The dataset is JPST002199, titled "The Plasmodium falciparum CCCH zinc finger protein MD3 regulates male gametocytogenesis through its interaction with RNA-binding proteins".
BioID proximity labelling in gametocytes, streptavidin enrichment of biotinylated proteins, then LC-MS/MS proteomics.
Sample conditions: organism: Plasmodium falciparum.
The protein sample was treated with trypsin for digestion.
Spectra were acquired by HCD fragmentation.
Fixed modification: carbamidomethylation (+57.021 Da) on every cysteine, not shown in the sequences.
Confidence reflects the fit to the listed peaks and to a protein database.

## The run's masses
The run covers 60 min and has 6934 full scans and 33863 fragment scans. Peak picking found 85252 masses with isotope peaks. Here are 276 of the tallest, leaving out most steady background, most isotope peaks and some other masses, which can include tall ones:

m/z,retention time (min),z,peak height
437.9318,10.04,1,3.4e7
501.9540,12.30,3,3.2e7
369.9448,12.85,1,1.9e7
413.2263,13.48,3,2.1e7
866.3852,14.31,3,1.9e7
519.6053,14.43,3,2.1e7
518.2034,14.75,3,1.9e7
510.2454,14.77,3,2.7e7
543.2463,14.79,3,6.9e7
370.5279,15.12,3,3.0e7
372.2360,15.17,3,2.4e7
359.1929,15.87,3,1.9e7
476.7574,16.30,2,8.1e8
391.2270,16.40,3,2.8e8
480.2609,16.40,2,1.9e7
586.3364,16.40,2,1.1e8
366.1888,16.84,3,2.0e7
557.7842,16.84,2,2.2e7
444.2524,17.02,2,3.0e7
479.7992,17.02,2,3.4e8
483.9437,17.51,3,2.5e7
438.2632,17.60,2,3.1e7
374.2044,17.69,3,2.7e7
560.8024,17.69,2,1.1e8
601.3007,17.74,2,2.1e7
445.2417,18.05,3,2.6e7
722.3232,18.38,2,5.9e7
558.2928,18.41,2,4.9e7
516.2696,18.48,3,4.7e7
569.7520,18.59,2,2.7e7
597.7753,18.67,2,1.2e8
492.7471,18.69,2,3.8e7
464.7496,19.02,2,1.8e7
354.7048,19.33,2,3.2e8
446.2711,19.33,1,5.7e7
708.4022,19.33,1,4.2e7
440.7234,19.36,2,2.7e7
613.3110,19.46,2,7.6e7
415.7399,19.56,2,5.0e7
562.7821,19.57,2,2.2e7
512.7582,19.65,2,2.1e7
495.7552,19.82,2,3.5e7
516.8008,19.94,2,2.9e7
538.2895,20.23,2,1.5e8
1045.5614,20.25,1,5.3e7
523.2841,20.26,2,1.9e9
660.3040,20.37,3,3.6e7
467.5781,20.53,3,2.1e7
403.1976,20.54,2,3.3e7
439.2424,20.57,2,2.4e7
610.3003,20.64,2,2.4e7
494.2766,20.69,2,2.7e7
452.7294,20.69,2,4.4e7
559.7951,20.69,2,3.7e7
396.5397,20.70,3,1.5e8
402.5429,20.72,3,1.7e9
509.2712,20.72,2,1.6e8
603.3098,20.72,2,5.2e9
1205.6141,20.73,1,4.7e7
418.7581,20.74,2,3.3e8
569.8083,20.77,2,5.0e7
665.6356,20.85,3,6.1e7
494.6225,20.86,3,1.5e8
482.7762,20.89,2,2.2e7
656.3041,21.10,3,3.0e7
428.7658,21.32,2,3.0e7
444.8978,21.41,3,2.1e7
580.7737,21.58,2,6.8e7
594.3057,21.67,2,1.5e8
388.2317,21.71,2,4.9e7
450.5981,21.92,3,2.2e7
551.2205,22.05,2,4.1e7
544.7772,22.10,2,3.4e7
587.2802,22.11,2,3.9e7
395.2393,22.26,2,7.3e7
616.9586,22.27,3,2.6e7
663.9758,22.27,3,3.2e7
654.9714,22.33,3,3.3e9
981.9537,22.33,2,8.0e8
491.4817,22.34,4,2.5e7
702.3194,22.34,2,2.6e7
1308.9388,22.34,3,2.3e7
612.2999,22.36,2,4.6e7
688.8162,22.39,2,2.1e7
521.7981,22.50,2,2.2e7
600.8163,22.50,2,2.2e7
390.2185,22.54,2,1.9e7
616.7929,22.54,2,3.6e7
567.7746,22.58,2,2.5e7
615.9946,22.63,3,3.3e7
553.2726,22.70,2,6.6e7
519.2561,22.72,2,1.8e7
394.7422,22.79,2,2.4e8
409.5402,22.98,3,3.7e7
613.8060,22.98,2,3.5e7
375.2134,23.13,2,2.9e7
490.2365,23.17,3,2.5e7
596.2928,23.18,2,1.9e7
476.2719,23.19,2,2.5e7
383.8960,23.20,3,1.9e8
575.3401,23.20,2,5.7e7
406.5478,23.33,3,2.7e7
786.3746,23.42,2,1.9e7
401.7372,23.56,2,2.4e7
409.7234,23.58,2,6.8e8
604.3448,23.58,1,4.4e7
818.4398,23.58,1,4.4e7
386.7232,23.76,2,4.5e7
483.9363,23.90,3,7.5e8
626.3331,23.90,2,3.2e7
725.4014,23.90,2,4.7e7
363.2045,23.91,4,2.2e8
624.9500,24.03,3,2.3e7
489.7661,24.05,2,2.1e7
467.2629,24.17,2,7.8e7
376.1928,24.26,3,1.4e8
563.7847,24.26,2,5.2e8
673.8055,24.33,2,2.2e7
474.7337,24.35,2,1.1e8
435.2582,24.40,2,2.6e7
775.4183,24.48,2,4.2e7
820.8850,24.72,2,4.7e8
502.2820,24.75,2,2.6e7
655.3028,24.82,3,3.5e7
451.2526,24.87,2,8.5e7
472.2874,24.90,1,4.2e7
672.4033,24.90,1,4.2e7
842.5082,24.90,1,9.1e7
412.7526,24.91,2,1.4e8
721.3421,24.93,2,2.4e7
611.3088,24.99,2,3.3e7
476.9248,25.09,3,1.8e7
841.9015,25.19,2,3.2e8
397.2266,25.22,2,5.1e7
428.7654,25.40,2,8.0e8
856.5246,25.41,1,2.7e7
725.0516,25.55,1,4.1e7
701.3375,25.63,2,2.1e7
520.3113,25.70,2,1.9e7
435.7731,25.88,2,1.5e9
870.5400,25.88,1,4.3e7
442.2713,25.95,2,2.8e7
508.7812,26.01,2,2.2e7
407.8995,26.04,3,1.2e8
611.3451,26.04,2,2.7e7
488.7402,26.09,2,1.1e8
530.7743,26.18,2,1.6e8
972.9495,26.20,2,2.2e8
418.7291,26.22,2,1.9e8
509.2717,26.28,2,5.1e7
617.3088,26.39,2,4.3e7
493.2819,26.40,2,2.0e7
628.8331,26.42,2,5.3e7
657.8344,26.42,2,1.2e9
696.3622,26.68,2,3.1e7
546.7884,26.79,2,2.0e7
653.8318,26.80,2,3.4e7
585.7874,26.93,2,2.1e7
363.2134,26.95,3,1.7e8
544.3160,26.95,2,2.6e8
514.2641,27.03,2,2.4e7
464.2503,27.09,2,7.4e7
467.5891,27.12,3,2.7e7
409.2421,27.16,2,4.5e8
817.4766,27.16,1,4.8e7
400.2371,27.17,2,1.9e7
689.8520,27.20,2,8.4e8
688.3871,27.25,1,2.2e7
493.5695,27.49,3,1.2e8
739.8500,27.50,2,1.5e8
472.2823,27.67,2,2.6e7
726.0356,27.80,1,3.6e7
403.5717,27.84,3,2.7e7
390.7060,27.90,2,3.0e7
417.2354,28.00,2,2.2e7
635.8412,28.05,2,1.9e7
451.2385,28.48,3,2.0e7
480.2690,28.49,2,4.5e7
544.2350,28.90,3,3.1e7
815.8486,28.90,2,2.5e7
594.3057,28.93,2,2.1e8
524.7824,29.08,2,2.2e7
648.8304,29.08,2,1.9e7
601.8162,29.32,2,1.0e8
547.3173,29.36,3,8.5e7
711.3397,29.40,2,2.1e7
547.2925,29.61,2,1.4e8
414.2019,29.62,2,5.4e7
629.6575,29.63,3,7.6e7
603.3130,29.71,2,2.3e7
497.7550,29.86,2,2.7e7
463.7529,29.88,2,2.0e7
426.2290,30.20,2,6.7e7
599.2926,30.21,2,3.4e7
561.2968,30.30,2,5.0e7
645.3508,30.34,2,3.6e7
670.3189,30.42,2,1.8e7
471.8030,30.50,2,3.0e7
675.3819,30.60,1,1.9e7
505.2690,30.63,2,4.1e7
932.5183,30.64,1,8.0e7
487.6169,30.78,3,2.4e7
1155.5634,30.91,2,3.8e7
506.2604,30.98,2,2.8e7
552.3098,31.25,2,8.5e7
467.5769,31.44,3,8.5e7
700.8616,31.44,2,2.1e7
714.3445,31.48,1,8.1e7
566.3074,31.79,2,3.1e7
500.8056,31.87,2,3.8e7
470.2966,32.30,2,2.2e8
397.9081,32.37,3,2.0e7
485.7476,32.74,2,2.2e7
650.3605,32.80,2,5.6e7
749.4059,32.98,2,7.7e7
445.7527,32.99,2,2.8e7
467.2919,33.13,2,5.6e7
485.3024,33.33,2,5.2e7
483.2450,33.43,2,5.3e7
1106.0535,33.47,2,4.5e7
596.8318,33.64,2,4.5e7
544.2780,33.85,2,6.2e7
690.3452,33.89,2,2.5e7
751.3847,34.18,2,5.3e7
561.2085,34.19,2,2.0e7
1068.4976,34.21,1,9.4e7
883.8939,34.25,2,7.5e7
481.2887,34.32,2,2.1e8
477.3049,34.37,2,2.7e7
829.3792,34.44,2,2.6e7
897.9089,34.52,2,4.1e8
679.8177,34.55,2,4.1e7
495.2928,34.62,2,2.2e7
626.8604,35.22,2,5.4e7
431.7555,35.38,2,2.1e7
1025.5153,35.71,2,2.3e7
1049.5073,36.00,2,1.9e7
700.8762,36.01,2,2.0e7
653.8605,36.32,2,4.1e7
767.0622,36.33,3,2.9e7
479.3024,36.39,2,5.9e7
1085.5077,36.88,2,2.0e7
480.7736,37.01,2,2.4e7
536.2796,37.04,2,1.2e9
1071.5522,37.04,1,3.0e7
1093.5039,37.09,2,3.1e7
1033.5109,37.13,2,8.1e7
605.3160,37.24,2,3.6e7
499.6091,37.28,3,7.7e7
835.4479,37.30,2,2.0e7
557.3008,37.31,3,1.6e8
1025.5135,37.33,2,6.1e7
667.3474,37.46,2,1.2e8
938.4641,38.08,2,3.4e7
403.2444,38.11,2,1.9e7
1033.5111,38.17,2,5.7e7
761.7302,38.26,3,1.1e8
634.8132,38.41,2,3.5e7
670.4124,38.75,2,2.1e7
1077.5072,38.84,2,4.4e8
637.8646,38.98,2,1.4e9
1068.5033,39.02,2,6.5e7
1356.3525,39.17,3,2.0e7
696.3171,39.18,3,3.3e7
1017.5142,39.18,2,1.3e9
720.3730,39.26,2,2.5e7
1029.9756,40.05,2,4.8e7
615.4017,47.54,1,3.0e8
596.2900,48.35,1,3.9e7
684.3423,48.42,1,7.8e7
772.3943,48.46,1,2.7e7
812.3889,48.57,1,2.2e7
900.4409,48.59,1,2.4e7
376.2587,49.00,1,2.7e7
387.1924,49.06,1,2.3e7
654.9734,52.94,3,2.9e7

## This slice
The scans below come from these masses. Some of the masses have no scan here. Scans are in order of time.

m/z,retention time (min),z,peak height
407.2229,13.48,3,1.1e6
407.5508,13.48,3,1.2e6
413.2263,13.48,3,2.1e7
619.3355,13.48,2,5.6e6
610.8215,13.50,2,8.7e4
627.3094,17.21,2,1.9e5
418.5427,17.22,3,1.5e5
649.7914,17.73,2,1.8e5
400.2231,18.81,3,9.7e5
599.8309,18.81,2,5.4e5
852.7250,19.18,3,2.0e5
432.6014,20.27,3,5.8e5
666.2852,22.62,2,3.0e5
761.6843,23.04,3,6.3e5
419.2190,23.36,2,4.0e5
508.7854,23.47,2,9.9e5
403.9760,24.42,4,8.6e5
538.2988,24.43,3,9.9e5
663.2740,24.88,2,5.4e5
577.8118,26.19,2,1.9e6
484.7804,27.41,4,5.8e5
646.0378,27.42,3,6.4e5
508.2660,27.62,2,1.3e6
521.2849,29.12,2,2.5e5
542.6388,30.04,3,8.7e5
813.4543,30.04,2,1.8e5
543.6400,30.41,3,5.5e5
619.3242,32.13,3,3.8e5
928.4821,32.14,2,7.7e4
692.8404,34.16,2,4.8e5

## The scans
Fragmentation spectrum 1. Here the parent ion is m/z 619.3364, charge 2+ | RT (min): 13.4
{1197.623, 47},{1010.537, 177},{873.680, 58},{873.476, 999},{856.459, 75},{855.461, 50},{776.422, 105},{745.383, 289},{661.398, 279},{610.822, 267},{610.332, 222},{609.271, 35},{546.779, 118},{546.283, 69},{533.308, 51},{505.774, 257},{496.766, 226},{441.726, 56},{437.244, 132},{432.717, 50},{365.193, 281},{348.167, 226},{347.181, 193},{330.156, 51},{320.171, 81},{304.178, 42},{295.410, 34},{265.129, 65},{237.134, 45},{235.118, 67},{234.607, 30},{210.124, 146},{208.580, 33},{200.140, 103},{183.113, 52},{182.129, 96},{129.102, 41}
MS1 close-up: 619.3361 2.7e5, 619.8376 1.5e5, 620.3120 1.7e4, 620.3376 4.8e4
Best hit: QVHPDTGISRK [0.99]
Assignments:
{1197.623, 47} "unknown",{1010.537, 177} "y9",{873.680, 58} "unknown",{873.476, 999} "y8",{856.459, 75} "y8-NH3",{855.461, 50} "y8-H2O",{776.422, 105} "y7",{745.383, 289} "unknown",{661.398, 279} "y6",{610.822, 267} "prec-NH3 2+",{610.332, 222} "prec-H2O 2+",{609.271, 35} "unknown",{546.779, 118} "unknown",{546.283, 69} "b10 2+",{533.308, 51} "unknown",{505.774, 257} "y9 2+",{496.766, 226} "y9-H2O 2+",{441.726, 56} "unknown",{437.244, 132} "y8 2+",{432.717, 50} "unknown",{365.193, 281} "b3",{348.167, 226} "b3-NH3",{347.181, 193} "b3-H2O",{330.156, 51} "unknown",{320.171, 81} "unknown",{304.178, 42} "unknown",{295.410, 34} "unknown",{265.129, 65} "unknown",{237.134, 45} "int. VH",{235.118, 67} "int. HP",{234.607, 30} "unknown",{210.124, 146} "b2-H2O",{208.580, 33} "unknown",{200.140, 103} "a2",{183.113, 52} "unknown",{182.129, 96} "unknown",{129.102, 41} "y1-H2O"

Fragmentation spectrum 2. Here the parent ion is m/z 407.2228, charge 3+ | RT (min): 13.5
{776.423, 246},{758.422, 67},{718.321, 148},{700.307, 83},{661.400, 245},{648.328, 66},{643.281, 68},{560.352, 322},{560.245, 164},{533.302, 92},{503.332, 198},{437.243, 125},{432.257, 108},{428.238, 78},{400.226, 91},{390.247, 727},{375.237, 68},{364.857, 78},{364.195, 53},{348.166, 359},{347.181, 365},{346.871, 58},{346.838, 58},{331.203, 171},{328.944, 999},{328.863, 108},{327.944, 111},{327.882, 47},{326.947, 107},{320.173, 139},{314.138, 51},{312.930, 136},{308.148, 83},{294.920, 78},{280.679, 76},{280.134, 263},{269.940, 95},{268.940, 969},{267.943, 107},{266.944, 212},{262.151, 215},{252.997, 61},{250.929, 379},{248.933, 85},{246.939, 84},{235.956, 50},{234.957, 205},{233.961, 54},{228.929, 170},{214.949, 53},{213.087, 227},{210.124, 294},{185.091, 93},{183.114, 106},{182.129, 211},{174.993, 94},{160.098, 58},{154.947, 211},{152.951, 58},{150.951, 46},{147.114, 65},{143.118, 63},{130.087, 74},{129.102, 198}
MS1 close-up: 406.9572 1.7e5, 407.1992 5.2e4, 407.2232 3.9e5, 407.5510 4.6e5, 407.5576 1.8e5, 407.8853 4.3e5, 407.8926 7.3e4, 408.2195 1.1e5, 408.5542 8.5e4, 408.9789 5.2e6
Best hit: unidentified

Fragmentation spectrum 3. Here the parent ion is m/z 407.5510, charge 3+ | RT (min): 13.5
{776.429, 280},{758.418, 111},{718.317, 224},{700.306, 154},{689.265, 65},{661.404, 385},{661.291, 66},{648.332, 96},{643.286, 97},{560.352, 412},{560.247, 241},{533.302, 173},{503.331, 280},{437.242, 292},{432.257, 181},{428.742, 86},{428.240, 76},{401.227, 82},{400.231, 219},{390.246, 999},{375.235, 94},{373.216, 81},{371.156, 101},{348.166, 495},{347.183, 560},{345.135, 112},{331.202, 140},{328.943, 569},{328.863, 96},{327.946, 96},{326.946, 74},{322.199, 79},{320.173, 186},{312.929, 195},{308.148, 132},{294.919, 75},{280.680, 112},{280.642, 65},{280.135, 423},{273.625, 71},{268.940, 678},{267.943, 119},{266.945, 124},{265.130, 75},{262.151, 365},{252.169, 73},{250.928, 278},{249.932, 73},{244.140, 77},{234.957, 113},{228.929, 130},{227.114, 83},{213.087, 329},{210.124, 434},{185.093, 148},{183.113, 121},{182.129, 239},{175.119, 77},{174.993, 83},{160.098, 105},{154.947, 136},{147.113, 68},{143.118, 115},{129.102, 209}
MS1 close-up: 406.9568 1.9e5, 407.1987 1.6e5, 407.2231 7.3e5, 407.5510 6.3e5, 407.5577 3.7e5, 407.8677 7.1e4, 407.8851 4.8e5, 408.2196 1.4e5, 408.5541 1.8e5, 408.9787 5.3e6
Against scan 1, this peptide measures about 17.03 Da lighter. The peaks in common include that scan's y6, y7 and y8 2+. Moved by the same mass: that scan's b3 to 348.166.
Best hit: (pyro)-QVHPDTGISRK [0.99]
Assignments:
{776.429, 280} "y7",{758.418, 111} "y7-H2O",{718.317, 224} "b7",{700.306, 154} "b7-H2O",{689.265, 65} "unknown",{661.404, 385} "y6",{661.291, 66} "b6",{648.332, 96} "unknown",{643.286, 97} "b6-H2O",{560.352, 412} "y5",{560.247, 241} "b5",{533.302, 173} "unknown",{503.331, 280} "y4",{437.242, 292} "y8 2+",{432.257, 181} "unknown",{428.742, 86} "unknown",{428.240, 76} "y8-H2O 2+",{401.227, 82} "unknown",{400.231, 219} "unknown",{390.246, 999} "y3",{375.235, 94} "unknown",{373.216, 81} "y3-NH3",{371.156, 101} "int. PDTG",{348.166, 495} "b3",{347.183, 560} "unknown",{345.135, 112} "unknown",{331.202, 140} "y6 2+",{328.943, 569} "unknown",{328.863, 96} "unknown",{327.946, 96} "unknown",{326.946, 74} "unknown",{322.199, 79} "y6-H2O 2+",{320.173, 186} "a3",{312.929, 195} "unknown",{308.148, 132} "unknown",{294.919, 75} "unknown",{280.680, 112} "y5 2+",{280.642, 65} "unknown",{280.135, 423} "unknown",{273.625, 71} "unknown",{268.940, 678} "unknown",{267.943, 119} "unknown",{266.945, 124} "unknown",{265.130, 75} "unknown",{262.151, 365} "unknown",{252.169, 73} "y4 2+",{250.928, 278} "unknown",{249.932, 73} "unknown",{244.140, 77} "unknown",{234.957, 113} "unknown",{228.929, 130} "unknown",{227.114, 83} "unknown",{213.087, 329} "unknown",{210.124, 434} "unknown",{185.093, 148} "unknown",{183.113, 121} "a2",{182.129, 239} "unknown",{175.119, 77} "unknown",{174.993, 83} "unknown",{160.098, 105} "unknown",{154.947, 136} "unknown",{147.113, 68} "y1",{143.118, 115} "unknown",{129.102, 209} "y1-H2O"

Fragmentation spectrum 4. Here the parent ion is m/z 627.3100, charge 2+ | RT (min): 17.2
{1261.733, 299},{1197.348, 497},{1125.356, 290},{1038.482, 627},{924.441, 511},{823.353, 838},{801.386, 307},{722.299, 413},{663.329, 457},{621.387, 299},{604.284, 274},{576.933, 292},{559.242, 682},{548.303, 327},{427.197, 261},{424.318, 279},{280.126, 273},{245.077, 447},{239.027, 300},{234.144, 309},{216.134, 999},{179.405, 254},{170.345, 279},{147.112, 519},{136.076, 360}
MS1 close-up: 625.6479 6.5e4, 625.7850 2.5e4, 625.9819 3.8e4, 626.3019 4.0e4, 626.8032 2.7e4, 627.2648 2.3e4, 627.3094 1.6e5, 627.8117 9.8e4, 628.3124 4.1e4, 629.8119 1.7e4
Best hit: SKNNFDISNSK [0.99]
Assignments:
{1261.733, 299} "unknown",{1197.348, 497} "unknown",{1125.356, 290} "unknown",{1038.482, 627} "y9",{924.441, 511} "y8",{823.353, 838} "unknown",{801.386, 307} "b7-H2O",{722.299, 413} "unknown",{663.329, 457} "y6",{621.387, 299} "unknown",{604.284, 274} "unknown",{576.933, 292} "unknown",{559.242, 682} "unknown",{548.303, 327} "y5",{427.197, 261} "unknown",{424.318, 279} "unknown",{280.126, 273} "unknown",{245.077, 447} "unknown",{239.027, 300} "unknown",{234.144, 309} "y2",{216.134, 999} "b2",{179.405, 254} "unknown",{170.345, 279} "unknown",{147.112, 519} "y1",{136.076, 360} "unknown"

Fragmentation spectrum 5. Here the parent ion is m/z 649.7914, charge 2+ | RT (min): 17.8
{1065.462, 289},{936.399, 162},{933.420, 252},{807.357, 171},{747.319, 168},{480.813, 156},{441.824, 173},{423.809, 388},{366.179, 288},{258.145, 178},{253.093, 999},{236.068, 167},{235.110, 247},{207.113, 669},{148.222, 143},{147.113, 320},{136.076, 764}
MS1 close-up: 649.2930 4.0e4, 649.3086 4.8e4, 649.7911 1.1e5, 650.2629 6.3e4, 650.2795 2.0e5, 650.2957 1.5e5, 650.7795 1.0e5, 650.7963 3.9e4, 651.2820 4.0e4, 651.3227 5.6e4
Best hit: DHIWNEDNQK [0.90]
Assignments:
{1065.462, 289} "unknown",{936.399, 162} "unknown",{933.420, 252} "y7",{807.357, 171} "unknown",{747.319, 168} "y6",{480.813, 156} "unknown",{441.824, 173} "unknown",{423.809, 388} "unknown",{366.179, 288} "b3",{258.145, 178} "y2-NH3",{253.093, 999} "b2",{236.068, 167} "unknown",{235.110, 247} "unknown",{207.113, 669} "unknown",{148.222, 143} "unknown",{147.113, 320} "y1",{136.076, 764} "unknown"

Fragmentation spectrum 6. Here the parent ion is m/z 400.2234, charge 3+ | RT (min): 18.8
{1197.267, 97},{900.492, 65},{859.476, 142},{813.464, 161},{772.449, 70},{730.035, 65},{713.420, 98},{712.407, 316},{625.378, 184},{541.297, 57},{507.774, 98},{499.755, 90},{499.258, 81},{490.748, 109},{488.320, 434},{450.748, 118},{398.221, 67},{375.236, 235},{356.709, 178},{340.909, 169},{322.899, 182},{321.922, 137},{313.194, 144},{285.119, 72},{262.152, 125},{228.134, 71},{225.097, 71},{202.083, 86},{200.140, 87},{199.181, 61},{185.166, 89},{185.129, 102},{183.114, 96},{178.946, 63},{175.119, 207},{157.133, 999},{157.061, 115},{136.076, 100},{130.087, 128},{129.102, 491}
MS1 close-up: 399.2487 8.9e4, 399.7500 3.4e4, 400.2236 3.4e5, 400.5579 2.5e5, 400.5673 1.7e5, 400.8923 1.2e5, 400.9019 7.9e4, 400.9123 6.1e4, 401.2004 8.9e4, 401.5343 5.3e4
Best hit: AINSTSHIISR [0.99]
Assignments:
{1197.267, 97} "unknown",{900.492, 65} "y8",{859.476, 142} "unknown",{813.464, 161} "y7",{772.449, 70} "unknown",{730.035, 65} "unknown",{713.420, 98} "unknown",{712.407, 316} "y6",{625.378, 184} "y5",{541.297, 57} "unknown",{507.774, 98} "y9 2+",{499.755, 90} "y9-NH3 2+ isotope",{499.258, 81} "y9-NH3 2+",{490.748, 109} "unknown",{488.320, 434} "y4",{450.748, 118} "y8 2+",{398.221, 67} "unknown",{375.236, 235} "y3",{356.709, 178} "y6 2+",{340.909, 169} "unknown",{322.899, 182} "unknown",{321.922, 137} "unknown",{313.194, 144} "y5 2+",{285.119, 72} "unknown",{262.152, 125} "y2",{228.134, 71} "int. IN",{225.097, 71} "int. SH",{202.083, 86} "int. NS",{200.140, 87} "int. IN-CO",{199.181, 61} "unknown",{185.166, 89} "unknown",{185.129, 102} "b2",{183.114, 96} "unknown",{178.946, 63} "unknown",{175.119, 207} "y1",{157.133, 999} "a2",{157.061, 115} "unknown",{136.076, 100} "unknown",{130.087, 128} "unknown",{129.102, 491} "unknown"

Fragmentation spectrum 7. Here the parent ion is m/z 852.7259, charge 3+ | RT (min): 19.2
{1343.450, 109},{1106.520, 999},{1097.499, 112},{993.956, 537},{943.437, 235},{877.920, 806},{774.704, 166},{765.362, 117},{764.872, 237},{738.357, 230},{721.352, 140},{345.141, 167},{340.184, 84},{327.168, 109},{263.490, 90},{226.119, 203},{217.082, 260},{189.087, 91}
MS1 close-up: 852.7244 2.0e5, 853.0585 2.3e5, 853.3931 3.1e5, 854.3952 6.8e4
Best hit: SEQPQTMPESPRPEGTSTESQPR [0.90]
Assignments:
{1343.450, 109} "unknown",{1106.520, 999} "y20 2+",{1097.499, 112} "unknown",{993.956, 537} "y18 2+",{943.437, 235} "y17 2+",{877.920, 806} "y16 2+",{774.704, 166} "unknown",{765.362, 117} "unknown",{764.872, 237} "y14 2+",{738.357, 230} "unknown",{721.352, 140} "y13 2+",{345.141, 167} "b3",{340.184, 84} "unknown",{327.168, 109} "int. PQT",{263.490, 90} "unknown",{226.119, 203} "int. QP",{217.082, 260} "b2",{189.087, 91} "a2"

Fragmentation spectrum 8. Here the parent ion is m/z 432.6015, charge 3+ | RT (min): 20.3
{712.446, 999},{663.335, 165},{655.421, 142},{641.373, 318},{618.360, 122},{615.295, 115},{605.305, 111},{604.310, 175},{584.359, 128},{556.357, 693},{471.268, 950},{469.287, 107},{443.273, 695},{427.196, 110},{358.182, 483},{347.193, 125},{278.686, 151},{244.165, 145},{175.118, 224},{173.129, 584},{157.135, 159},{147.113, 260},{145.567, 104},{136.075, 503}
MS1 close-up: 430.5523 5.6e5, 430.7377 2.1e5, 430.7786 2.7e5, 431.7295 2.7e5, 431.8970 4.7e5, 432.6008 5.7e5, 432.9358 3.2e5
Best hit: RSNIIGVGVRPK [0.99]
Assignments:
{712.446, 999} "y7",{663.335, 165} "unknown",{655.421, 142} "y6",{641.373, 318} "b6",{618.360, 122} "unknown",{615.295, 115} "unknown",{605.305, 111} "unknown",{604.310, 175} "unknown",{584.359, 128} "b5",{556.357, 693} "y5",{471.268, 950} "b4",{469.287, 107} "unknown",{443.273, 695} "a4",{427.196, 110} "unknown",{358.182, 483} "b3",{347.193, 125} "unknown",{278.686, 151} "y5 2+",{244.165, 145} "y2",{175.118, 224} "unknown",{173.129, 584} "unknown",{157.135, 159} "unknown",{147.113, 260} "y1",{145.567, 104} "unknown",{136.075, 503} "unknown"

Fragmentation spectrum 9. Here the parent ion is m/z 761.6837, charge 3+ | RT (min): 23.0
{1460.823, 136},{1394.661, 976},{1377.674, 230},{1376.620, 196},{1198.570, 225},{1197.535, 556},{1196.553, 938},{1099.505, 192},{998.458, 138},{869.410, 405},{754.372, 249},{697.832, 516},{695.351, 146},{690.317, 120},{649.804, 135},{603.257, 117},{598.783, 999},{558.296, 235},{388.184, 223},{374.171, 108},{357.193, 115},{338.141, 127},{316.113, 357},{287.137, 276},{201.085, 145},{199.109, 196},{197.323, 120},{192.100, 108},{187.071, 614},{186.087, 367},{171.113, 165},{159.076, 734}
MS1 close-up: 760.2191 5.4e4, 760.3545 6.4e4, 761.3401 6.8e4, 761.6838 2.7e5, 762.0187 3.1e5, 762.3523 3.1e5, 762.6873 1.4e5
Best hit: DAESSTGQIPTPTESSHGISD(-h2o)GK [0.70] / DAESSTGQIPTPTESSHGIS(-h2o)DGK [0.20]
Assignments for the leading candidate:
{1460.823, 136} "unknown",{1394.661, 976} "y14",{1377.674, 230} "unknown",{1376.620, 196} "unknown",{1198.570, 225} "unknown",{1197.535, 556} "unknown",{1196.553, 938} "y12",{1099.505, 192} "y11",{998.458, 138} "y10",{869.410, 405} "y9",{754.372, 249} "y15 2+",{697.832, 516} "y14 2+",{695.351, 146} "y7",{690.317, 120} "unknown",{649.804, 135} "unknown",{603.257, 117} "unknown",{598.783, 999} "y12 2+",{558.296, 235} "y6",{388.184, 223} "y4",{374.171, 108} "int. STGQ",{357.193, 115} "unknown",{338.141, 127} "unknown",{316.113, 357} "b3",{287.137, 276} "int. TGQ",{201.085, 145} "unknown",{199.109, 196} "int. PT",{197.323, 120} "unknown",{192.100, 108} "unknown",{187.071, 614} "b2",{186.087, 367} "int. GQ",{171.113, 165} "int. GI",{159.076, 734} "a2"

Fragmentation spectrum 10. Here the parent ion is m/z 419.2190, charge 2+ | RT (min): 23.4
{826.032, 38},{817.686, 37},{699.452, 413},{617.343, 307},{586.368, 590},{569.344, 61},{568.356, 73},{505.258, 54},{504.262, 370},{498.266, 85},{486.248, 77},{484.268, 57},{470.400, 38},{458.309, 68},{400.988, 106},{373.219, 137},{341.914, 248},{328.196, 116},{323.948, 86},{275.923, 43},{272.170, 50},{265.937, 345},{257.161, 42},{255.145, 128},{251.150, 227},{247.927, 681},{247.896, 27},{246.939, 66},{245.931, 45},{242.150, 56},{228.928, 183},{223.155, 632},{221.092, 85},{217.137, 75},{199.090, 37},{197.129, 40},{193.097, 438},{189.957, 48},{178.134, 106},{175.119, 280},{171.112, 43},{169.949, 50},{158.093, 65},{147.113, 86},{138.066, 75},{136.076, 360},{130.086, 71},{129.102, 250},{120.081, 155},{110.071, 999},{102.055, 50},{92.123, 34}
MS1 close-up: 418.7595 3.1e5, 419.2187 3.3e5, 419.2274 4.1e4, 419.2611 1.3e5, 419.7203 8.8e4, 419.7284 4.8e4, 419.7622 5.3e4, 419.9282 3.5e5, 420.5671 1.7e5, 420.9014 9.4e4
Best hit: GYIMTPR [0.99]
Assignments:
{826.032, 38} "unknown",{817.686, 37} "unknown",{699.452, 413} "unknown",{617.343, 307} "y5",{586.368, 590} "unknown",{569.344, 61} "unknown",{568.356, 73} "unknown",{505.258, 54} "unknown",{504.262, 370} "y4",{498.266, 85} "unknown",{486.248, 77} "y4-H2O",{484.268, 57} "unknown",{470.400, 38} "unknown",{458.309, 68} "unknown",{400.988, 106} "unknown",{373.219, 137} "y3",{341.914, 248} "unknown",{328.196, 116} "unknown",{323.948, 86} "unknown",{275.923, 43} "unknown",{272.170, 50} "y2",{265.937, 345} "unknown",{257.161, 42} "unknown",{255.145, 128} "y2-NH3",{251.150, 227} "unknown",{247.927, 681} "unknown",{247.896, 27} "unknown",{246.939, 66} "unknown",{245.931, 45} "unknown",{242.150, 56} "unknown",{228.928, 183} "unknown",{223.155, 632} "unknown",{221.092, 85} "b2",{217.137, 75} "unknown",{199.090, 37} "unknown",{197.129, 40} "unknown",{193.097, 438} "a2",{189.957, 48} "unknown",{178.134, 106} "unknown",{175.119, 280} "y1",{171.112, 43} "unknown",{169.949, 50} "unknown",{158.093, 65} "y1-NH3",{147.113, 86} "unknown",{138.066, 75} "unknown",{136.076, 360} "immonium Y",{130.086, 71} "unknown",{129.102, 250} "unknown",{120.081, 155} "unknown",{110.071, 999} "unknown",{102.055, 50} "unknown",{92.123, 34} "unknown"

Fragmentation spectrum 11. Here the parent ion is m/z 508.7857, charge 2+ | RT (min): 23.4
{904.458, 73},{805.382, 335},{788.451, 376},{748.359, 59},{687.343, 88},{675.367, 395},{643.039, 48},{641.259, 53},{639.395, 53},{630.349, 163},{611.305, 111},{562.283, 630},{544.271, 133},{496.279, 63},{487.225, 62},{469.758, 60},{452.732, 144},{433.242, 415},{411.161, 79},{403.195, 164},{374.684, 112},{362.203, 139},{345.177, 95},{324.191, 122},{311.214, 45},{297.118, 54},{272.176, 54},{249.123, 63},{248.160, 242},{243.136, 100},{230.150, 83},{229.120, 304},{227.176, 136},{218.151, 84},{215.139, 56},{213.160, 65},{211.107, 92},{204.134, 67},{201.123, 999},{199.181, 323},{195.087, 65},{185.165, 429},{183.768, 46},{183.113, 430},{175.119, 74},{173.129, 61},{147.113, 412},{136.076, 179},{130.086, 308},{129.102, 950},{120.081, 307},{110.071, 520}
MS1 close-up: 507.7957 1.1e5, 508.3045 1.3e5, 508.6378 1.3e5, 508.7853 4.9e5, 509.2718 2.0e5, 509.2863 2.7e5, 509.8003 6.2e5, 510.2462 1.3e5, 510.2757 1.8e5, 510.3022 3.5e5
Best hit: EVLLEANTK [0.99]
Assignments:
{904.458, 73} "unknown",{805.382, 335} "unknown",{788.451, 376} "y7",{748.359, 59} "unknown",{687.343, 88} "unknown",{675.367, 395} "y6",{643.039, 48} "unknown",{641.259, 53} "unknown",{639.395, 53} "unknown",{630.349, 163} "unknown",{611.305, 111} "unknown",{562.283, 630} "y5",{544.271, 133} "y5-H2O",{496.279, 63} "unknown",{487.225, 62} "unknown",{469.758, 60} "unknown",{452.732, 144} "unknown",{433.242, 415} "y4",{411.161, 79} "unknown",{403.195, 164} "unknown",{374.684, 112} "unknown",{362.203, 139} "y3",{345.177, 95} "y3-NH3",{324.191, 122} "b3-H2O",{311.214, 45} "unknown",{297.118, 54} "unknown",{272.176, 54} "unknown",{249.123, 63} "unknown",{248.160, 242} "y2",{243.136, 100} "int. LE",{230.150, 83} "y2-H2O",{229.120, 304} "b2",{227.176, 136} "int. LL",{218.151, 84} "unknown",{215.139, 56} "int. LE-CO",{213.160, 65} "int. VL",{211.107, 92} "b2-H2O",{204.134, 67} "unknown",{201.123, 999} "a2",{199.181, 323} "int. LL-CO",{195.087, 65} "unknown",{185.165, 429} "int. VL-CO",{183.768, 46} "unknown",{183.113, 430} "unknown",{175.119, 74} "unknown",{173.129, 61} "unknown",{147.113, 412} "y1",{136.076, 179} "unknown",{130.086, 308} "y1-NH3",{129.102, 950} "y1-H2O",{120.081, 307} "unknown",{110.071, 520} "unknown"

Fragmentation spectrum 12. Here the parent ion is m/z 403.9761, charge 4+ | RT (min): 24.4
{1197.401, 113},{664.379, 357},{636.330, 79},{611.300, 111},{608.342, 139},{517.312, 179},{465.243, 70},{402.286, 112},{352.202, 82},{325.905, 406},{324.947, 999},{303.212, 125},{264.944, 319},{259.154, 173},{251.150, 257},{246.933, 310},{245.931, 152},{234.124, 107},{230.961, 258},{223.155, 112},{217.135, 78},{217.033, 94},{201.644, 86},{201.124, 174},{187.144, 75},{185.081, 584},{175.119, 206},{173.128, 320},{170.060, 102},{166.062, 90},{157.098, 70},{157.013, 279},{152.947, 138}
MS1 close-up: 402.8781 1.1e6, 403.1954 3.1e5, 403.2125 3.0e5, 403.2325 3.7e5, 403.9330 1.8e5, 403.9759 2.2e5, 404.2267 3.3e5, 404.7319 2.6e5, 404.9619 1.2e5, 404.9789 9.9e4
Best hit: ATLHPTQTVFDVKR [0.90]
Assignments:
{1197.401, 113} "unknown",{664.379, 357} "y5",{636.330, 79} "unknown",{611.300, 111} "unknown",{608.342, 139} "unknown",{517.312, 179} "y4",{465.243, 70} "unknown",{402.286, 112} "y3",{352.202, 82} "unknown",{325.905, 406} "unknown",{324.947, 999} "unknown",{303.212, 125} "y2",{264.944, 319} "unknown",{259.154, 173} "y4 2+",{251.150, 257} "unknown",{246.933, 310} "unknown",{245.931, 152} "unknown",{234.124, 107} "unknown",{230.961, 258} "unknown",{223.155, 112} "unknown",{217.135, 78} "unknown",{217.033, 94} "unknown",{201.644, 86} "y3 2+",{201.124, 174} "unknown",{187.144, 75} "unknown",{185.081, 584} "unknown",{175.119, 206} "y1",{173.128, 320} "unknown",{170.060, 102} "unknown",{166.062, 90} "unknown",{157.098, 70} "unknown",{157.013, 279} "unknown",{152.947, 138} "unknown"

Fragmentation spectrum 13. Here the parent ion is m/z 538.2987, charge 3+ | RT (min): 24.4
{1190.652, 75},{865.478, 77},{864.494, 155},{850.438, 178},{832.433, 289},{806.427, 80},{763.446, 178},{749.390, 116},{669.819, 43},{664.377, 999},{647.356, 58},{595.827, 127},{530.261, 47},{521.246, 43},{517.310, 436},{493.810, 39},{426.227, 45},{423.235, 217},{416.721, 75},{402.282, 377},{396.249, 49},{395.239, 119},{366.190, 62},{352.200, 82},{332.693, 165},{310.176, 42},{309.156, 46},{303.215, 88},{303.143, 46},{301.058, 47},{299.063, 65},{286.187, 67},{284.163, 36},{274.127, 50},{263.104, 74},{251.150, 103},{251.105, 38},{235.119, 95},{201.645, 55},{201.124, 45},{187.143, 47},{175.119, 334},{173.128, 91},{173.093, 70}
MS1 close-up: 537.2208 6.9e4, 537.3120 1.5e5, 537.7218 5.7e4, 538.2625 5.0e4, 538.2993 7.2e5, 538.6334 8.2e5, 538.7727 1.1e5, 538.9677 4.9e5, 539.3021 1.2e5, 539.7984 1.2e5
Same neutral mass as scan 12, at another charge and at about the same time. Recurring here: that scan's y1, y2, y3, y3 2+, y4 and y5.
Best hit: ATLHPTQTVFDVKR [0.99]
Assignments:
{1190.652, 75} "y10",{865.478, 77} "unknown",{864.494, 155} "y7",{850.438, 178} "b8",{832.433, 289} "b8-H2O",{806.427, 80} "unknown",{763.446, 178} "y6",{749.390, 116} "b7",{669.819, 43} "unknown",{664.377, 999} "y5",{647.356, 58} "y5-NH3",{595.827, 127} "y10 2+",{530.261, 47} "unknown",{521.246, 43} "unknown",{517.310, 436} "y4",{493.810, 39} "unknown",{426.227, 45} "unknown",{423.235, 217} "b4",{416.721, 75} "b8-H2O 2+",{402.282, 377} "y3",{396.249, 49} "unknown",{395.239, 119} "a4",{366.190, 62} "unknown",{352.200, 82} "int. TLH",{332.693, 165} "y5 2+",{310.176, 42} "unknown",{309.156, 46} "unknown",{303.215, 88} "y2",{303.143, 46} "unknown",{301.058, 47} "unknown",{299.063, 65} "unknown",{286.187, 67} "y2-NH3",{284.163, 36} "unknown",{274.127, 50} "unknown",{263.104, 74} "int. FD",{251.150, 103} "int. LH",{251.105, 38} "unknown",{235.119, 95} "int. HP",{201.645, 55} "y3 2+",{201.124, 45} "int. TV",{187.143, 47} "unknown",{175.119, 334} "y1",{173.128, 91} "int. TV-CO",{173.093, 70} "b2"

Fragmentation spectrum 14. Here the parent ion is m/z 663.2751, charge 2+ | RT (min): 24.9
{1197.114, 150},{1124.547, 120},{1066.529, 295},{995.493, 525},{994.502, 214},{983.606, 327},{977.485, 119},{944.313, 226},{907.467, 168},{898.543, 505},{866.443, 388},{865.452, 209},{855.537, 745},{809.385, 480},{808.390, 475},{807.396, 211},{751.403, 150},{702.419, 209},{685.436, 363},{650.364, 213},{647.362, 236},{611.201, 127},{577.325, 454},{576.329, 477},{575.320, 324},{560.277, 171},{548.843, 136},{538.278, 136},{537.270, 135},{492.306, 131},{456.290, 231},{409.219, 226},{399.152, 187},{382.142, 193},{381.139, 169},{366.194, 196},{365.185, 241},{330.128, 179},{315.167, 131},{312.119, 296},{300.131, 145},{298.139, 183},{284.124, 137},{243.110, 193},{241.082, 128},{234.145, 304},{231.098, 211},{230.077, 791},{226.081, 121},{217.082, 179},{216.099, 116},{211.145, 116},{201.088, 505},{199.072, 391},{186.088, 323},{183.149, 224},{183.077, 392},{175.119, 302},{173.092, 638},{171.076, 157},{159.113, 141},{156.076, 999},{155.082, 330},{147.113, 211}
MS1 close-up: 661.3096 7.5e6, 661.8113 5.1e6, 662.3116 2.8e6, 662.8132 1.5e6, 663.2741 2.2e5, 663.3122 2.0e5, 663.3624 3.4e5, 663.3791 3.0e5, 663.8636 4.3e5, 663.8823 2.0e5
Best hit: NDEHDMSDILH [0.50]
Assignments:
{1197.114, 150} "unknown",{1124.547, 120} "unknown",{1066.529, 295} "unknown",{995.493, 525} "unknown",{994.502, 214} "unknown",{983.606, 327} "unknown",{977.485, 119} "unknown",{944.313, 226} "b8",{907.467, 168} "unknown",{898.543, 505} "unknown",{866.443, 388} "unknown",{865.452, 209} "unknown",{855.537, 745} "unknown",{809.385, 480} "unknown",{808.390, 475} "unknown",{807.396, 211} "unknown",{751.403, 150} "unknown",{702.419, 209} "unknown",{685.436, 363} "unknown",{650.364, 213} "unknown",{647.362, 236} "unknown",{611.201, 127} "b5",{577.325, 454} "unknown",{576.329, 477} "unknown",{575.320, 324} "unknown",{560.277, 171} "unknown",{548.843, 136} "unknown",{538.278, 136} "unknown",{537.270, 135} "unknown",{492.306, 131} "unknown",{456.290, 231} "unknown",{409.219, 226} "unknown",{399.152, 187} "unknown",{382.142, 193} "unknown",{381.139, 169} "unknown",{366.194, 196} "unknown",{365.185, 241} "unknown",{330.128, 179} "unknown",{315.167, 131} "unknown",{312.119, 296} "unknown",{300.131, 145} "unknown",{298.139, 183} "unknown",{284.124, 137} "unknown",{243.110, 193} "unknown",{241.082, 128} "unknown",{234.145, 304} "unknown",{231.098, 211} "unknown",{230.077, 791} "b2",{226.081, 121} "unknown",{217.082, 179} "unknown",{216.099, 116} "unknown",{211.145, 116} "unknown",{201.088, 505} "unknown",{199.072, 391} "unknown",{186.088, 323} "unknown",{183.149, 224} "unknown",{183.077, 392} "unknown",{175.119, 302} "unknown",{173.092, 638} "unknown",{171.076, 157} "unknown",{159.113, 141} "unknown",{156.076, 999} "y1",{155.082, 330} "unknown",{147.113, 211} "unknown"

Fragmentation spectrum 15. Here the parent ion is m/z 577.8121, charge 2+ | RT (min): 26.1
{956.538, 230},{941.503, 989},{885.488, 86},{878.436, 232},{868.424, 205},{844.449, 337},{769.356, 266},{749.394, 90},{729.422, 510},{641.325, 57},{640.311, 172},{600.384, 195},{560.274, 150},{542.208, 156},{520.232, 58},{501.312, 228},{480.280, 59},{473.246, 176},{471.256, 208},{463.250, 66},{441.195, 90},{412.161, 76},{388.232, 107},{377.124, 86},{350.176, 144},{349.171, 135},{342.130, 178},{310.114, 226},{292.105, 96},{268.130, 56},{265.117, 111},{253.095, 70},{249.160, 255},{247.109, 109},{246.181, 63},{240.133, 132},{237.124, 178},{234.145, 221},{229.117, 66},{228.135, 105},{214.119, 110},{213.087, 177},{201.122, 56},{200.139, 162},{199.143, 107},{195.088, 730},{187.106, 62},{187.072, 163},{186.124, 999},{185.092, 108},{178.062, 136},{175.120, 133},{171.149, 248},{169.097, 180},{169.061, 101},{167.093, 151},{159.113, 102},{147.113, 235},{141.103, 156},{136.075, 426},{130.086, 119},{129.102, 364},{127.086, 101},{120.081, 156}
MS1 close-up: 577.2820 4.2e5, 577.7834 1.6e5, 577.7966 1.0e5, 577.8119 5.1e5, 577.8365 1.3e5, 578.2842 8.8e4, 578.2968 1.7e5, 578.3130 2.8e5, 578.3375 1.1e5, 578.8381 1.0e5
Best hit: NVPDEVLVNR [0.99]
Assignments:
{956.538, 230} "unknown",{941.503, 989} "y8",{885.488, 86} "unknown",{878.436, 232} "unknown",{868.424, 205} "unknown",{844.449, 337} "y7",{769.356, 266} "unknown",{749.394, 90} "b7-H2O",{729.422, 510} "y6",{641.325, 57} "unknown",{640.311, 172} "unknown",{600.384, 195} "y5",{560.274, 150} "unknown",{542.208, 156} "unknown",{520.232, 58} "unknown",{501.312, 228} "y4",{480.280, 59} "unknown",{473.246, 176} "unknown",{471.256, 208} "y8 2+",{463.250, 66} "unknown",{441.195, 90} "int. VPDE",{412.161, 76} "unknown",{388.232, 107} "y3",{377.124, 86} "unknown",{350.176, 144} "unknown",{349.171, 135} "unknown",{342.130, 178} "int. PDE",{310.114, 226} "unknown",{292.105, 96} "unknown",{268.130, 56} "unknown",{265.117, 111} "unknown",{253.095, 70} "unknown",{249.160, 255} "unknown",{247.109, 109} "unknown",{246.181, 63} "unknown",{240.133, 132} "unknown",{237.124, 178} "unknown",{234.145, 221} "unknown",{229.117, 66} "unknown",{228.135, 105} "unknown",{214.119, 110} "b2",{213.087, 177} "unknown",{201.122, 56} "unknown",{200.139, 162} "unknown",{199.143, 107} "unknown",{195.088, 730} "unknown",{187.106, 62} "unknown",{187.072, 163} "unknown",{186.124, 999} "a2",{185.092, 108} "unknown",{178.062, 136} "unknown",{175.120, 133} "y1",{171.149, 248} "unknown",{169.097, 180} "unknown",{169.061, 101} "unknown",{167.093, 151} "unknown",{159.113, 102} "unknown",{147.113, 235} "unknown",{141.103, 156} "unknown",{136.075, 426} "unknown",{130.086, 119} "unknown",{129.102, 364} "unknown",{127.086, 101} "unknown",{120.081, 156} "unknown"

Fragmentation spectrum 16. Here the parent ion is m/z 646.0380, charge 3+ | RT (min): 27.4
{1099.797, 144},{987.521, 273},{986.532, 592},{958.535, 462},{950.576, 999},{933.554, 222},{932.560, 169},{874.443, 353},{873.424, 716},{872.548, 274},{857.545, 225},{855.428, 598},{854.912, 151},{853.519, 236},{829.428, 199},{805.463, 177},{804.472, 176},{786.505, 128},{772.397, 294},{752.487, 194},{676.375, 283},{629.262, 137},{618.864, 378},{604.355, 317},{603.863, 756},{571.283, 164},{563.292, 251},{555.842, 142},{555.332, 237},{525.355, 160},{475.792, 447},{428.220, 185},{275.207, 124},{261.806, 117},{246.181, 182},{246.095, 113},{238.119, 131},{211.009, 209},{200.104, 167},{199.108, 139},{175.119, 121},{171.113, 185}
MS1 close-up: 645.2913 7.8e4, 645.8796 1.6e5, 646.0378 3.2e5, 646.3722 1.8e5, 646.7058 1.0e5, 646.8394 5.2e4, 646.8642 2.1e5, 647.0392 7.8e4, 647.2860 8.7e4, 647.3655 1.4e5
Best hit: DTNRITATLPTINHLKK [0.90]
Assignments:
{1099.797, 144} "unknown",{987.521, 273} "unknown",{986.532, 592} "b9",{958.535, 462} "a9",{950.576, 999} "y8",{933.554, 222} "y8-NH3",{932.560, 169} "y8-H2O",{874.443, 353} "unknown",{873.424, 716} "unknown",{872.548, 274} "unknown",{857.545, 225} "unknown",{855.428, 598} "b8-H2O",{854.912, 151} "unknown",{853.519, 236} "y7",{829.428, 199} "unknown",{805.463, 177} "unknown",{804.472, 176} "unknown",{786.505, 128} "unknown",{772.397, 294} "b7",{752.487, 194} "y6",{676.375, 283} "int. PTINHL",{629.262, 137} "unknown",{618.864, 378} "unknown",{604.355, 317} "unknown",{603.863, 756} "unknown",{571.283, 164} "unknown",{563.292, 251} "int. PTINH",{555.842, 142} "unknown",{555.332, 237} "unknown",{525.355, 160} "y4",{475.792, 447} "y8 2+",{428.220, 185} "b8-H2O 2+",{275.207, 124} "y2",{261.806, 117} "unknown",{246.181, 182} "unknown",{246.095, 113} "unknown",{238.119, 131} "unknown",{211.009, 209} "unknown",{200.104, 167} "unknown",{199.108, 139} "unknown",{175.119, 121} "unknown",{171.113, 185} "unknown"

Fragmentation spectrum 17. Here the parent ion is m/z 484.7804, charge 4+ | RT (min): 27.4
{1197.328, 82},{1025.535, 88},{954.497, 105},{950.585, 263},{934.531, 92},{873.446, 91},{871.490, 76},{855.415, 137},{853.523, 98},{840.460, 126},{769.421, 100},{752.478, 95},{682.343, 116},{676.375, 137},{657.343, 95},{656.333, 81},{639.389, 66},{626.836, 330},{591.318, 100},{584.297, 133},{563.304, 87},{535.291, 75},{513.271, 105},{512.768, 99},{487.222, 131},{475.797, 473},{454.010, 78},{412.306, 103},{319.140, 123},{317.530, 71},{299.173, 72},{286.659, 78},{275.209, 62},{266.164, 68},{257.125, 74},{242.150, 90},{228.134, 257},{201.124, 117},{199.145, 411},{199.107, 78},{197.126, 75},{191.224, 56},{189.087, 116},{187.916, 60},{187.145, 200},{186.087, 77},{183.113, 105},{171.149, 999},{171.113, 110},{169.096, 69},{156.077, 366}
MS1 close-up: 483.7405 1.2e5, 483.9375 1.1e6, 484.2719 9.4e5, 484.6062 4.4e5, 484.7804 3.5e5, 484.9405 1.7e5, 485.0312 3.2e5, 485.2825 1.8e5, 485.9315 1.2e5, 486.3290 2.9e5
The same neutral mass as scan 16, at another charge and at about the same time. Shared peaks include scan 16's y2, y6, y7, y8 and y8 2+.
Best hit: DTNRITATLPTINHLKK [0.90]
Assignments:
{1197.328, 82} "unknown",{1025.535, 88} "unknown",{954.497, 105} "unknown",{950.585, 263} "y8",{934.531, 92} "unknown",{873.446, 91} "b8",{871.490, 76} "unknown",{855.415, 137} "b8-H2O",{853.523, 98} "y7",{840.460, 126} "unknown",{769.421, 100} "unknown",{752.478, 95} "y6",{682.343, 116} "unknown",{676.375, 137} "int. PTINHL",{657.343, 95} "unknown",{656.333, 81} "unknown",{639.389, 66} "y5",{626.836, 330} "unknown",{591.318, 100} "unknown",{584.297, 133} "b11-NH3 2+",{563.304, 87} "unknown",{535.291, 75} "unknown",{513.271, 105} "unknown",{512.768, 99} "unknown",{487.222, 131} "b4",{475.797, 473} "y8 2+",{454.010, 78} "unknown",{412.306, 103} "unknown",{319.140, 123} "unknown",{317.530, 71} "y8 3+",{299.173, 72} "unknown",{286.659, 78} "unknown",{275.209, 62} "y2",{266.164, 68} "unknown",{257.125, 74} "unknown",{242.150, 90} "unknown",{228.134, 257} "unknown",{201.124, 117} "unknown",{199.145, 411} "unknown",{199.107, 78} "unknown",{197.126, 75} "unknown",{191.224, 56} "unknown",{189.087, 116} "a2",{187.916, 60} "unknown",{187.145, 200} "unknown",{186.087, 77} "unknown",{183.113, 105} "unknown",{171.149, 999} "unknown",{171.113, 110} "unknown",{169.096, 69} "unknown",{156.077, 366} "unknown"

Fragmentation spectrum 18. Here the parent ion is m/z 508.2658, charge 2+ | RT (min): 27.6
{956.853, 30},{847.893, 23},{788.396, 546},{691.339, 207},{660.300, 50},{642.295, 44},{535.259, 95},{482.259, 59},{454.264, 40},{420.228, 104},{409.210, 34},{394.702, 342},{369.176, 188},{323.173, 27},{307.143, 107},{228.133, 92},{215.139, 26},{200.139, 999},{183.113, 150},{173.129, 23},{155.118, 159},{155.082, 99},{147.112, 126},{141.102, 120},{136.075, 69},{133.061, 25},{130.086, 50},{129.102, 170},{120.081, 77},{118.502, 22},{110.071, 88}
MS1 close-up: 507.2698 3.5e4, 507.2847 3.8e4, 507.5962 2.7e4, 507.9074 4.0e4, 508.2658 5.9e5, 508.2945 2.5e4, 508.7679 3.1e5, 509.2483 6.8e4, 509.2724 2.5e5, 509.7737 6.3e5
Best hit: NIPGVDLCK [0.99]
Assignments:
{956.853, 30} "unknown",{847.893, 23} "unknown",{788.396, 546} "y7",{691.339, 207} "y6",{660.300, 50} "unknown",{642.295, 44} "int. PGVDLC",{535.259, 95} "y4",{482.259, 59} "int. PGVDL",{454.264, 40} "unknown",{420.228, 104} "y3",{409.210, 34} "unknown",{394.702, 342} "y7 2+",{369.176, 188} "int. PGVD",{323.173, 27} "unknown",{307.143, 107} "y2",{228.133, 92} "b2",{215.139, 26} "unknown",{200.139, 999} "a2",{183.113, 150} "unknown",{173.129, 23} "unknown",{155.118, 159} "unknown",{155.082, 99} "int. PG",{147.112, 126} "y1",{141.102, 120} "unknown",{136.075, 69} "unknown",{133.061, 25} "unknown",{130.086, 50} "y1-NH3",{129.102, 170} "y1-H2O",{120.081, 77} "unknown",{118.502, 22} "unknown",{110.071, 88} "unknown"

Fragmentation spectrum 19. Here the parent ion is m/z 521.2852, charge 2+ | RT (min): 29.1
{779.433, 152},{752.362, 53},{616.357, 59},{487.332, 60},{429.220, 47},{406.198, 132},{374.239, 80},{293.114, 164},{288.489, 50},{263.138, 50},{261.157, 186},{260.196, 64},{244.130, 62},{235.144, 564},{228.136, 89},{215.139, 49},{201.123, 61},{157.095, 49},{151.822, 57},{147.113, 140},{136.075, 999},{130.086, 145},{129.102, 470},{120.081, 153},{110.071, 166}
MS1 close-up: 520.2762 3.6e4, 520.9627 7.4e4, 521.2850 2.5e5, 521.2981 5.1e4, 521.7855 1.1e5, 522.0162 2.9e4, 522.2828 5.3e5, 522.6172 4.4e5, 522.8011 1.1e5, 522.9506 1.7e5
Best hit: YVYEILNK [0.99]
Assignments:
{779.433, 152} "y6",{752.362, 53} "unknown",{616.357, 59} "y5",{487.332, 60} "y4",{429.220, 47} "unknown",{406.198, 132} "int. YEI",{374.239, 80} "y3",{293.114, 164} "int. YE",{288.489, 50} "unknown",{263.138, 50} "b2",{261.157, 186} "y2",{260.196, 64} "unknown",{244.130, 62} "y2-NH3",{235.144, 564} "a2",{228.136, 89} "int. LN",{215.139, 49} "unknown",{201.123, 61} "unknown",{157.095, 49} "unknown",{151.822, 57} "unknown",{147.113, 140} "y1",{136.075, 999} "immonium Y",{130.086, 145} "y1-NH3",{129.102, 470} "y1-H2O",{120.081, 153} "unknown",{110.071, 166} "unknown"

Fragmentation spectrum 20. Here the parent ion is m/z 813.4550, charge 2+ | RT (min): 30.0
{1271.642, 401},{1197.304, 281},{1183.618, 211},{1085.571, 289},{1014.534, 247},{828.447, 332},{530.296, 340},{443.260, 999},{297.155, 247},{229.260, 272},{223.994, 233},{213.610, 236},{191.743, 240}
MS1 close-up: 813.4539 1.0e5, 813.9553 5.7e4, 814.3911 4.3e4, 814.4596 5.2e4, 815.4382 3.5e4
Best hit: KLIGEAWGQLSPAQK [0.90]
Assignments:
{1271.642, 401} "y12",{1197.304, 281} "unknown",{1183.618, 211} "unknown",{1085.571, 289} "y10",{1014.534, 247} "y9",{828.447, 332} "y8",{530.296, 340} "y5",{443.260, 999} "y4",{297.155, 247} "int. PAQ",{229.260, 272} "unknown",{223.994, 233} "unknown",{213.610, 236} "unknown",{191.743, 240} "unknown"

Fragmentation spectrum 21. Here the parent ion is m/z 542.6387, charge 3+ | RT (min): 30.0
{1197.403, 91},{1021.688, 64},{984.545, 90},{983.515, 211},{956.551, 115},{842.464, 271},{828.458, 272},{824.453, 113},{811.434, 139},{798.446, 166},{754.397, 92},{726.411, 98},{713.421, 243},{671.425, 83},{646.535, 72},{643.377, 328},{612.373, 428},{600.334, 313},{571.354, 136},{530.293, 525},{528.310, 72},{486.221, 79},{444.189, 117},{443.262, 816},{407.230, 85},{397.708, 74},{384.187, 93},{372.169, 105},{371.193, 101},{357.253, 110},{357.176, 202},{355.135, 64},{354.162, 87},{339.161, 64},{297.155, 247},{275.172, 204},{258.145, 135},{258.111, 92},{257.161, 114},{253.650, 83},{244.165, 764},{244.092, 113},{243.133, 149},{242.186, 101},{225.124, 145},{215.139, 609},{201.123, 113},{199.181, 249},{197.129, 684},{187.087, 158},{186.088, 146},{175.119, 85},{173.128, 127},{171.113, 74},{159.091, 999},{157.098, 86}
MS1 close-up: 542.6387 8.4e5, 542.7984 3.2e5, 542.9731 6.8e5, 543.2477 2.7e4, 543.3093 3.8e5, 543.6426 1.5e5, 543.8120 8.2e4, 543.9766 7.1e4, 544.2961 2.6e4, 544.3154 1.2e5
Same neutral mass as scan 20, in a different charge state and at about the same time. Shared peaks include scan 20's y4, y5 and y8.
Best hit: KLIGEAWGQLSPAQK [0.99]
Assignments:
{1197.403, 91} "unknown",{1021.688, 64} "unknown",{984.545, 90} "unknown",{983.515, 211} "unknown",{956.551, 115} "unknown",{842.464, 271} "unknown",{828.458, 272} "y8",{824.453, 113} "unknown",{811.434, 139} "y8-NH3",{798.446, 166} "b7",{754.397, 92} "unknown",{726.411, 98} "unknown",{713.421, 243} "unknown",{671.425, 83} "unknown",{646.535, 72} "unknown",{643.377, 328} "y6",{612.373, 428} "b6",{600.334, 313} "unknown",{571.354, 136} "unknown",{530.293, 525} "y5",{528.310, 72} "unknown",{486.221, 79} "unknown",{444.189, 117} "int. GEAW",{443.262, 816} "y4",{407.230, 85} "unknown",{397.708, 74} "unknown",{384.187, 93} "int. SPAQ",{372.169, 105} "int. WGQ",{371.193, 101} "int. IGEA",{357.253, 110} "unknown",{357.176, 202} "unknown",{355.135, 64} "unknown",{354.162, 87} "unknown",{339.161, 64} "unknown",{297.155, 247} "int. PAQ",{275.172, 204} "y2",{258.145, 135} "y2-NH3",{258.111, 92} "int. GEA",{257.161, 114} "y2-H2O",{253.650, 83} "unknown",{244.165, 764} "unknown",{244.092, 113} "unknown",{243.133, 149} "unknown",{242.186, 101} "b2",{225.124, 145} "unknown",{215.139, 609} "unknown",{201.123, 113} "unknown",{199.181, 249} "unknown",{197.129, 684} "unknown",{187.087, 158} "unknown",{186.088, 146} "unknown",{175.119, 85} "unknown",{173.128, 127} "unknown",{171.113, 74} "unknown",{159.091, 999} "immonium W",{157.098, 86} "unknown"

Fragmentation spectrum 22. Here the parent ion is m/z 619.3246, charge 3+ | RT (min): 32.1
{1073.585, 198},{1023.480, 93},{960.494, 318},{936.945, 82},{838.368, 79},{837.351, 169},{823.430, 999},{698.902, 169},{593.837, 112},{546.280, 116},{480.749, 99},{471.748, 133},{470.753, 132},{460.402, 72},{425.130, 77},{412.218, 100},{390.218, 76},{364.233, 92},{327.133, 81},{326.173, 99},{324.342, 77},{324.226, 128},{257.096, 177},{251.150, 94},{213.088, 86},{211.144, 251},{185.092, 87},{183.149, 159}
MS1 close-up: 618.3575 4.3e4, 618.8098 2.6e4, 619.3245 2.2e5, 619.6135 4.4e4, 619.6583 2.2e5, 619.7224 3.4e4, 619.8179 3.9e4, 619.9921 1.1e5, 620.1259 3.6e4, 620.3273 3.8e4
Best hit: ETNDPLILHPSTSYIR [0.90]
Assignments:
{1073.585, 198} "y9",{1023.480, 93} "unknown",{960.494, 318} "y8",{936.945, 82} "unknown",{838.368, 79} "unknown",{837.351, 169} "unknown",{823.430, 999} "y7",{698.902, 169} "y12 2+",{593.837, 112} "y10 2+",{546.280, 116} "unknown",{480.749, 99} "y8 2+",{471.748, 133} "y8-H2O 2+",{470.753, 132} "unknown",{460.402, 72} "unknown",{425.130, 77} "unknown",{412.218, 100} "y7 2+",{390.218, 76} "unknown",{364.233, 92} "int. ILH",{327.133, 81} "b3-H2O",{326.173, 99} "int. DPL",{324.342, 77} "unknown",{324.226, 128} "int. PLI",{257.096, 177} "unknown",{251.150, 94} "int. LH",{213.088, 86} "b2-H2O",{211.144, 251} "int. PL",{185.092, 87} "int. PS",{183.149, 159} "int. PL-CO"

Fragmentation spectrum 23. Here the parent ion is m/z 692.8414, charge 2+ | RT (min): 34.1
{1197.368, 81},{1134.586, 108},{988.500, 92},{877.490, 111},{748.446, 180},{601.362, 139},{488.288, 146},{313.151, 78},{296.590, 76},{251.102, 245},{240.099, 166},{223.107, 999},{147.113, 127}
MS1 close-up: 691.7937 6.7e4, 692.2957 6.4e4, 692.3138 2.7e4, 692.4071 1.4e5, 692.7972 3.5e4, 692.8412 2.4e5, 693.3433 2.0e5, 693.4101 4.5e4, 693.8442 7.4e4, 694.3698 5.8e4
Best hit: SYEQEFLNNLK [0.99]
Assignments:
{1197.368, 81} "unknown",{1134.586, 108} "y9",{988.500, 92} "y8-NH3",{877.490, 111} "y7",{748.446, 180} "y6",{601.362, 139} "y5",{488.288, 146} "y4",{313.151, 78} "unknown",{296.590, 76} "unknown",{251.102, 245} "b2",{240.099, 166} "unknown",{223.107, 999} "a2",{147.113, 127} "y1"

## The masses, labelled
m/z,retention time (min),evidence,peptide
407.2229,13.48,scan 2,unlabelled
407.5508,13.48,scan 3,(pyro)-QVHPDTGISRK
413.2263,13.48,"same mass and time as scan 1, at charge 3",QVHPDTGISRK
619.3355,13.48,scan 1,QVHPDTGISRK
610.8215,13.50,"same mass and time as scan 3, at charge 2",(pyro)-QVHPDTGISRK
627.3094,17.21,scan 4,SKNNFDISNSK
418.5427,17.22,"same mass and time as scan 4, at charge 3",SKNNFDISNSK
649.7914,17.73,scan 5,DHIWNEDNQK
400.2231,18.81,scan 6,AINSTSHIISR
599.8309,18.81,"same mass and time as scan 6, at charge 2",AINSTSHIISR
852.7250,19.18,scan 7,SEQPQTMPESPRPEGTSTESQPR
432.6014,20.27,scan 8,RSNIIGVGVRPK
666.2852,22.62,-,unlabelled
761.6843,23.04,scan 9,DAESSTGQIPTPTESSHGISD(-h2o)GK (site uncertain)
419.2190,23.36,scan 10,GYIMTPR
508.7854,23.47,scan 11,EVLLEANTK
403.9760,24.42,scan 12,ATLHPTQTVFDVKR
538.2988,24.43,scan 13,ATLHPTQTVFDVKR
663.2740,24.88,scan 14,NDEHDMSDILH (only a guess)
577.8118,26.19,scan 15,NVPDEVLVNR
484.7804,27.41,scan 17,DTNRITATLPTINHLKK
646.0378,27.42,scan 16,DTNRITATLPTINHLKK
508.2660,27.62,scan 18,NIPGVDLCK
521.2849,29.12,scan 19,YVYEILNK
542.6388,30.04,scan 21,KLIGEAWGQLSPAQK
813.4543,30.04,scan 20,KLIGEAWGQLSPAQK
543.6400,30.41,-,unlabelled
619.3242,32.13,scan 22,ETNDPLILHPSTSYIR
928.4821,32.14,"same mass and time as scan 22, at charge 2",ETNDPLILHPSTSYIR
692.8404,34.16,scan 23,SYEQEFLNNLK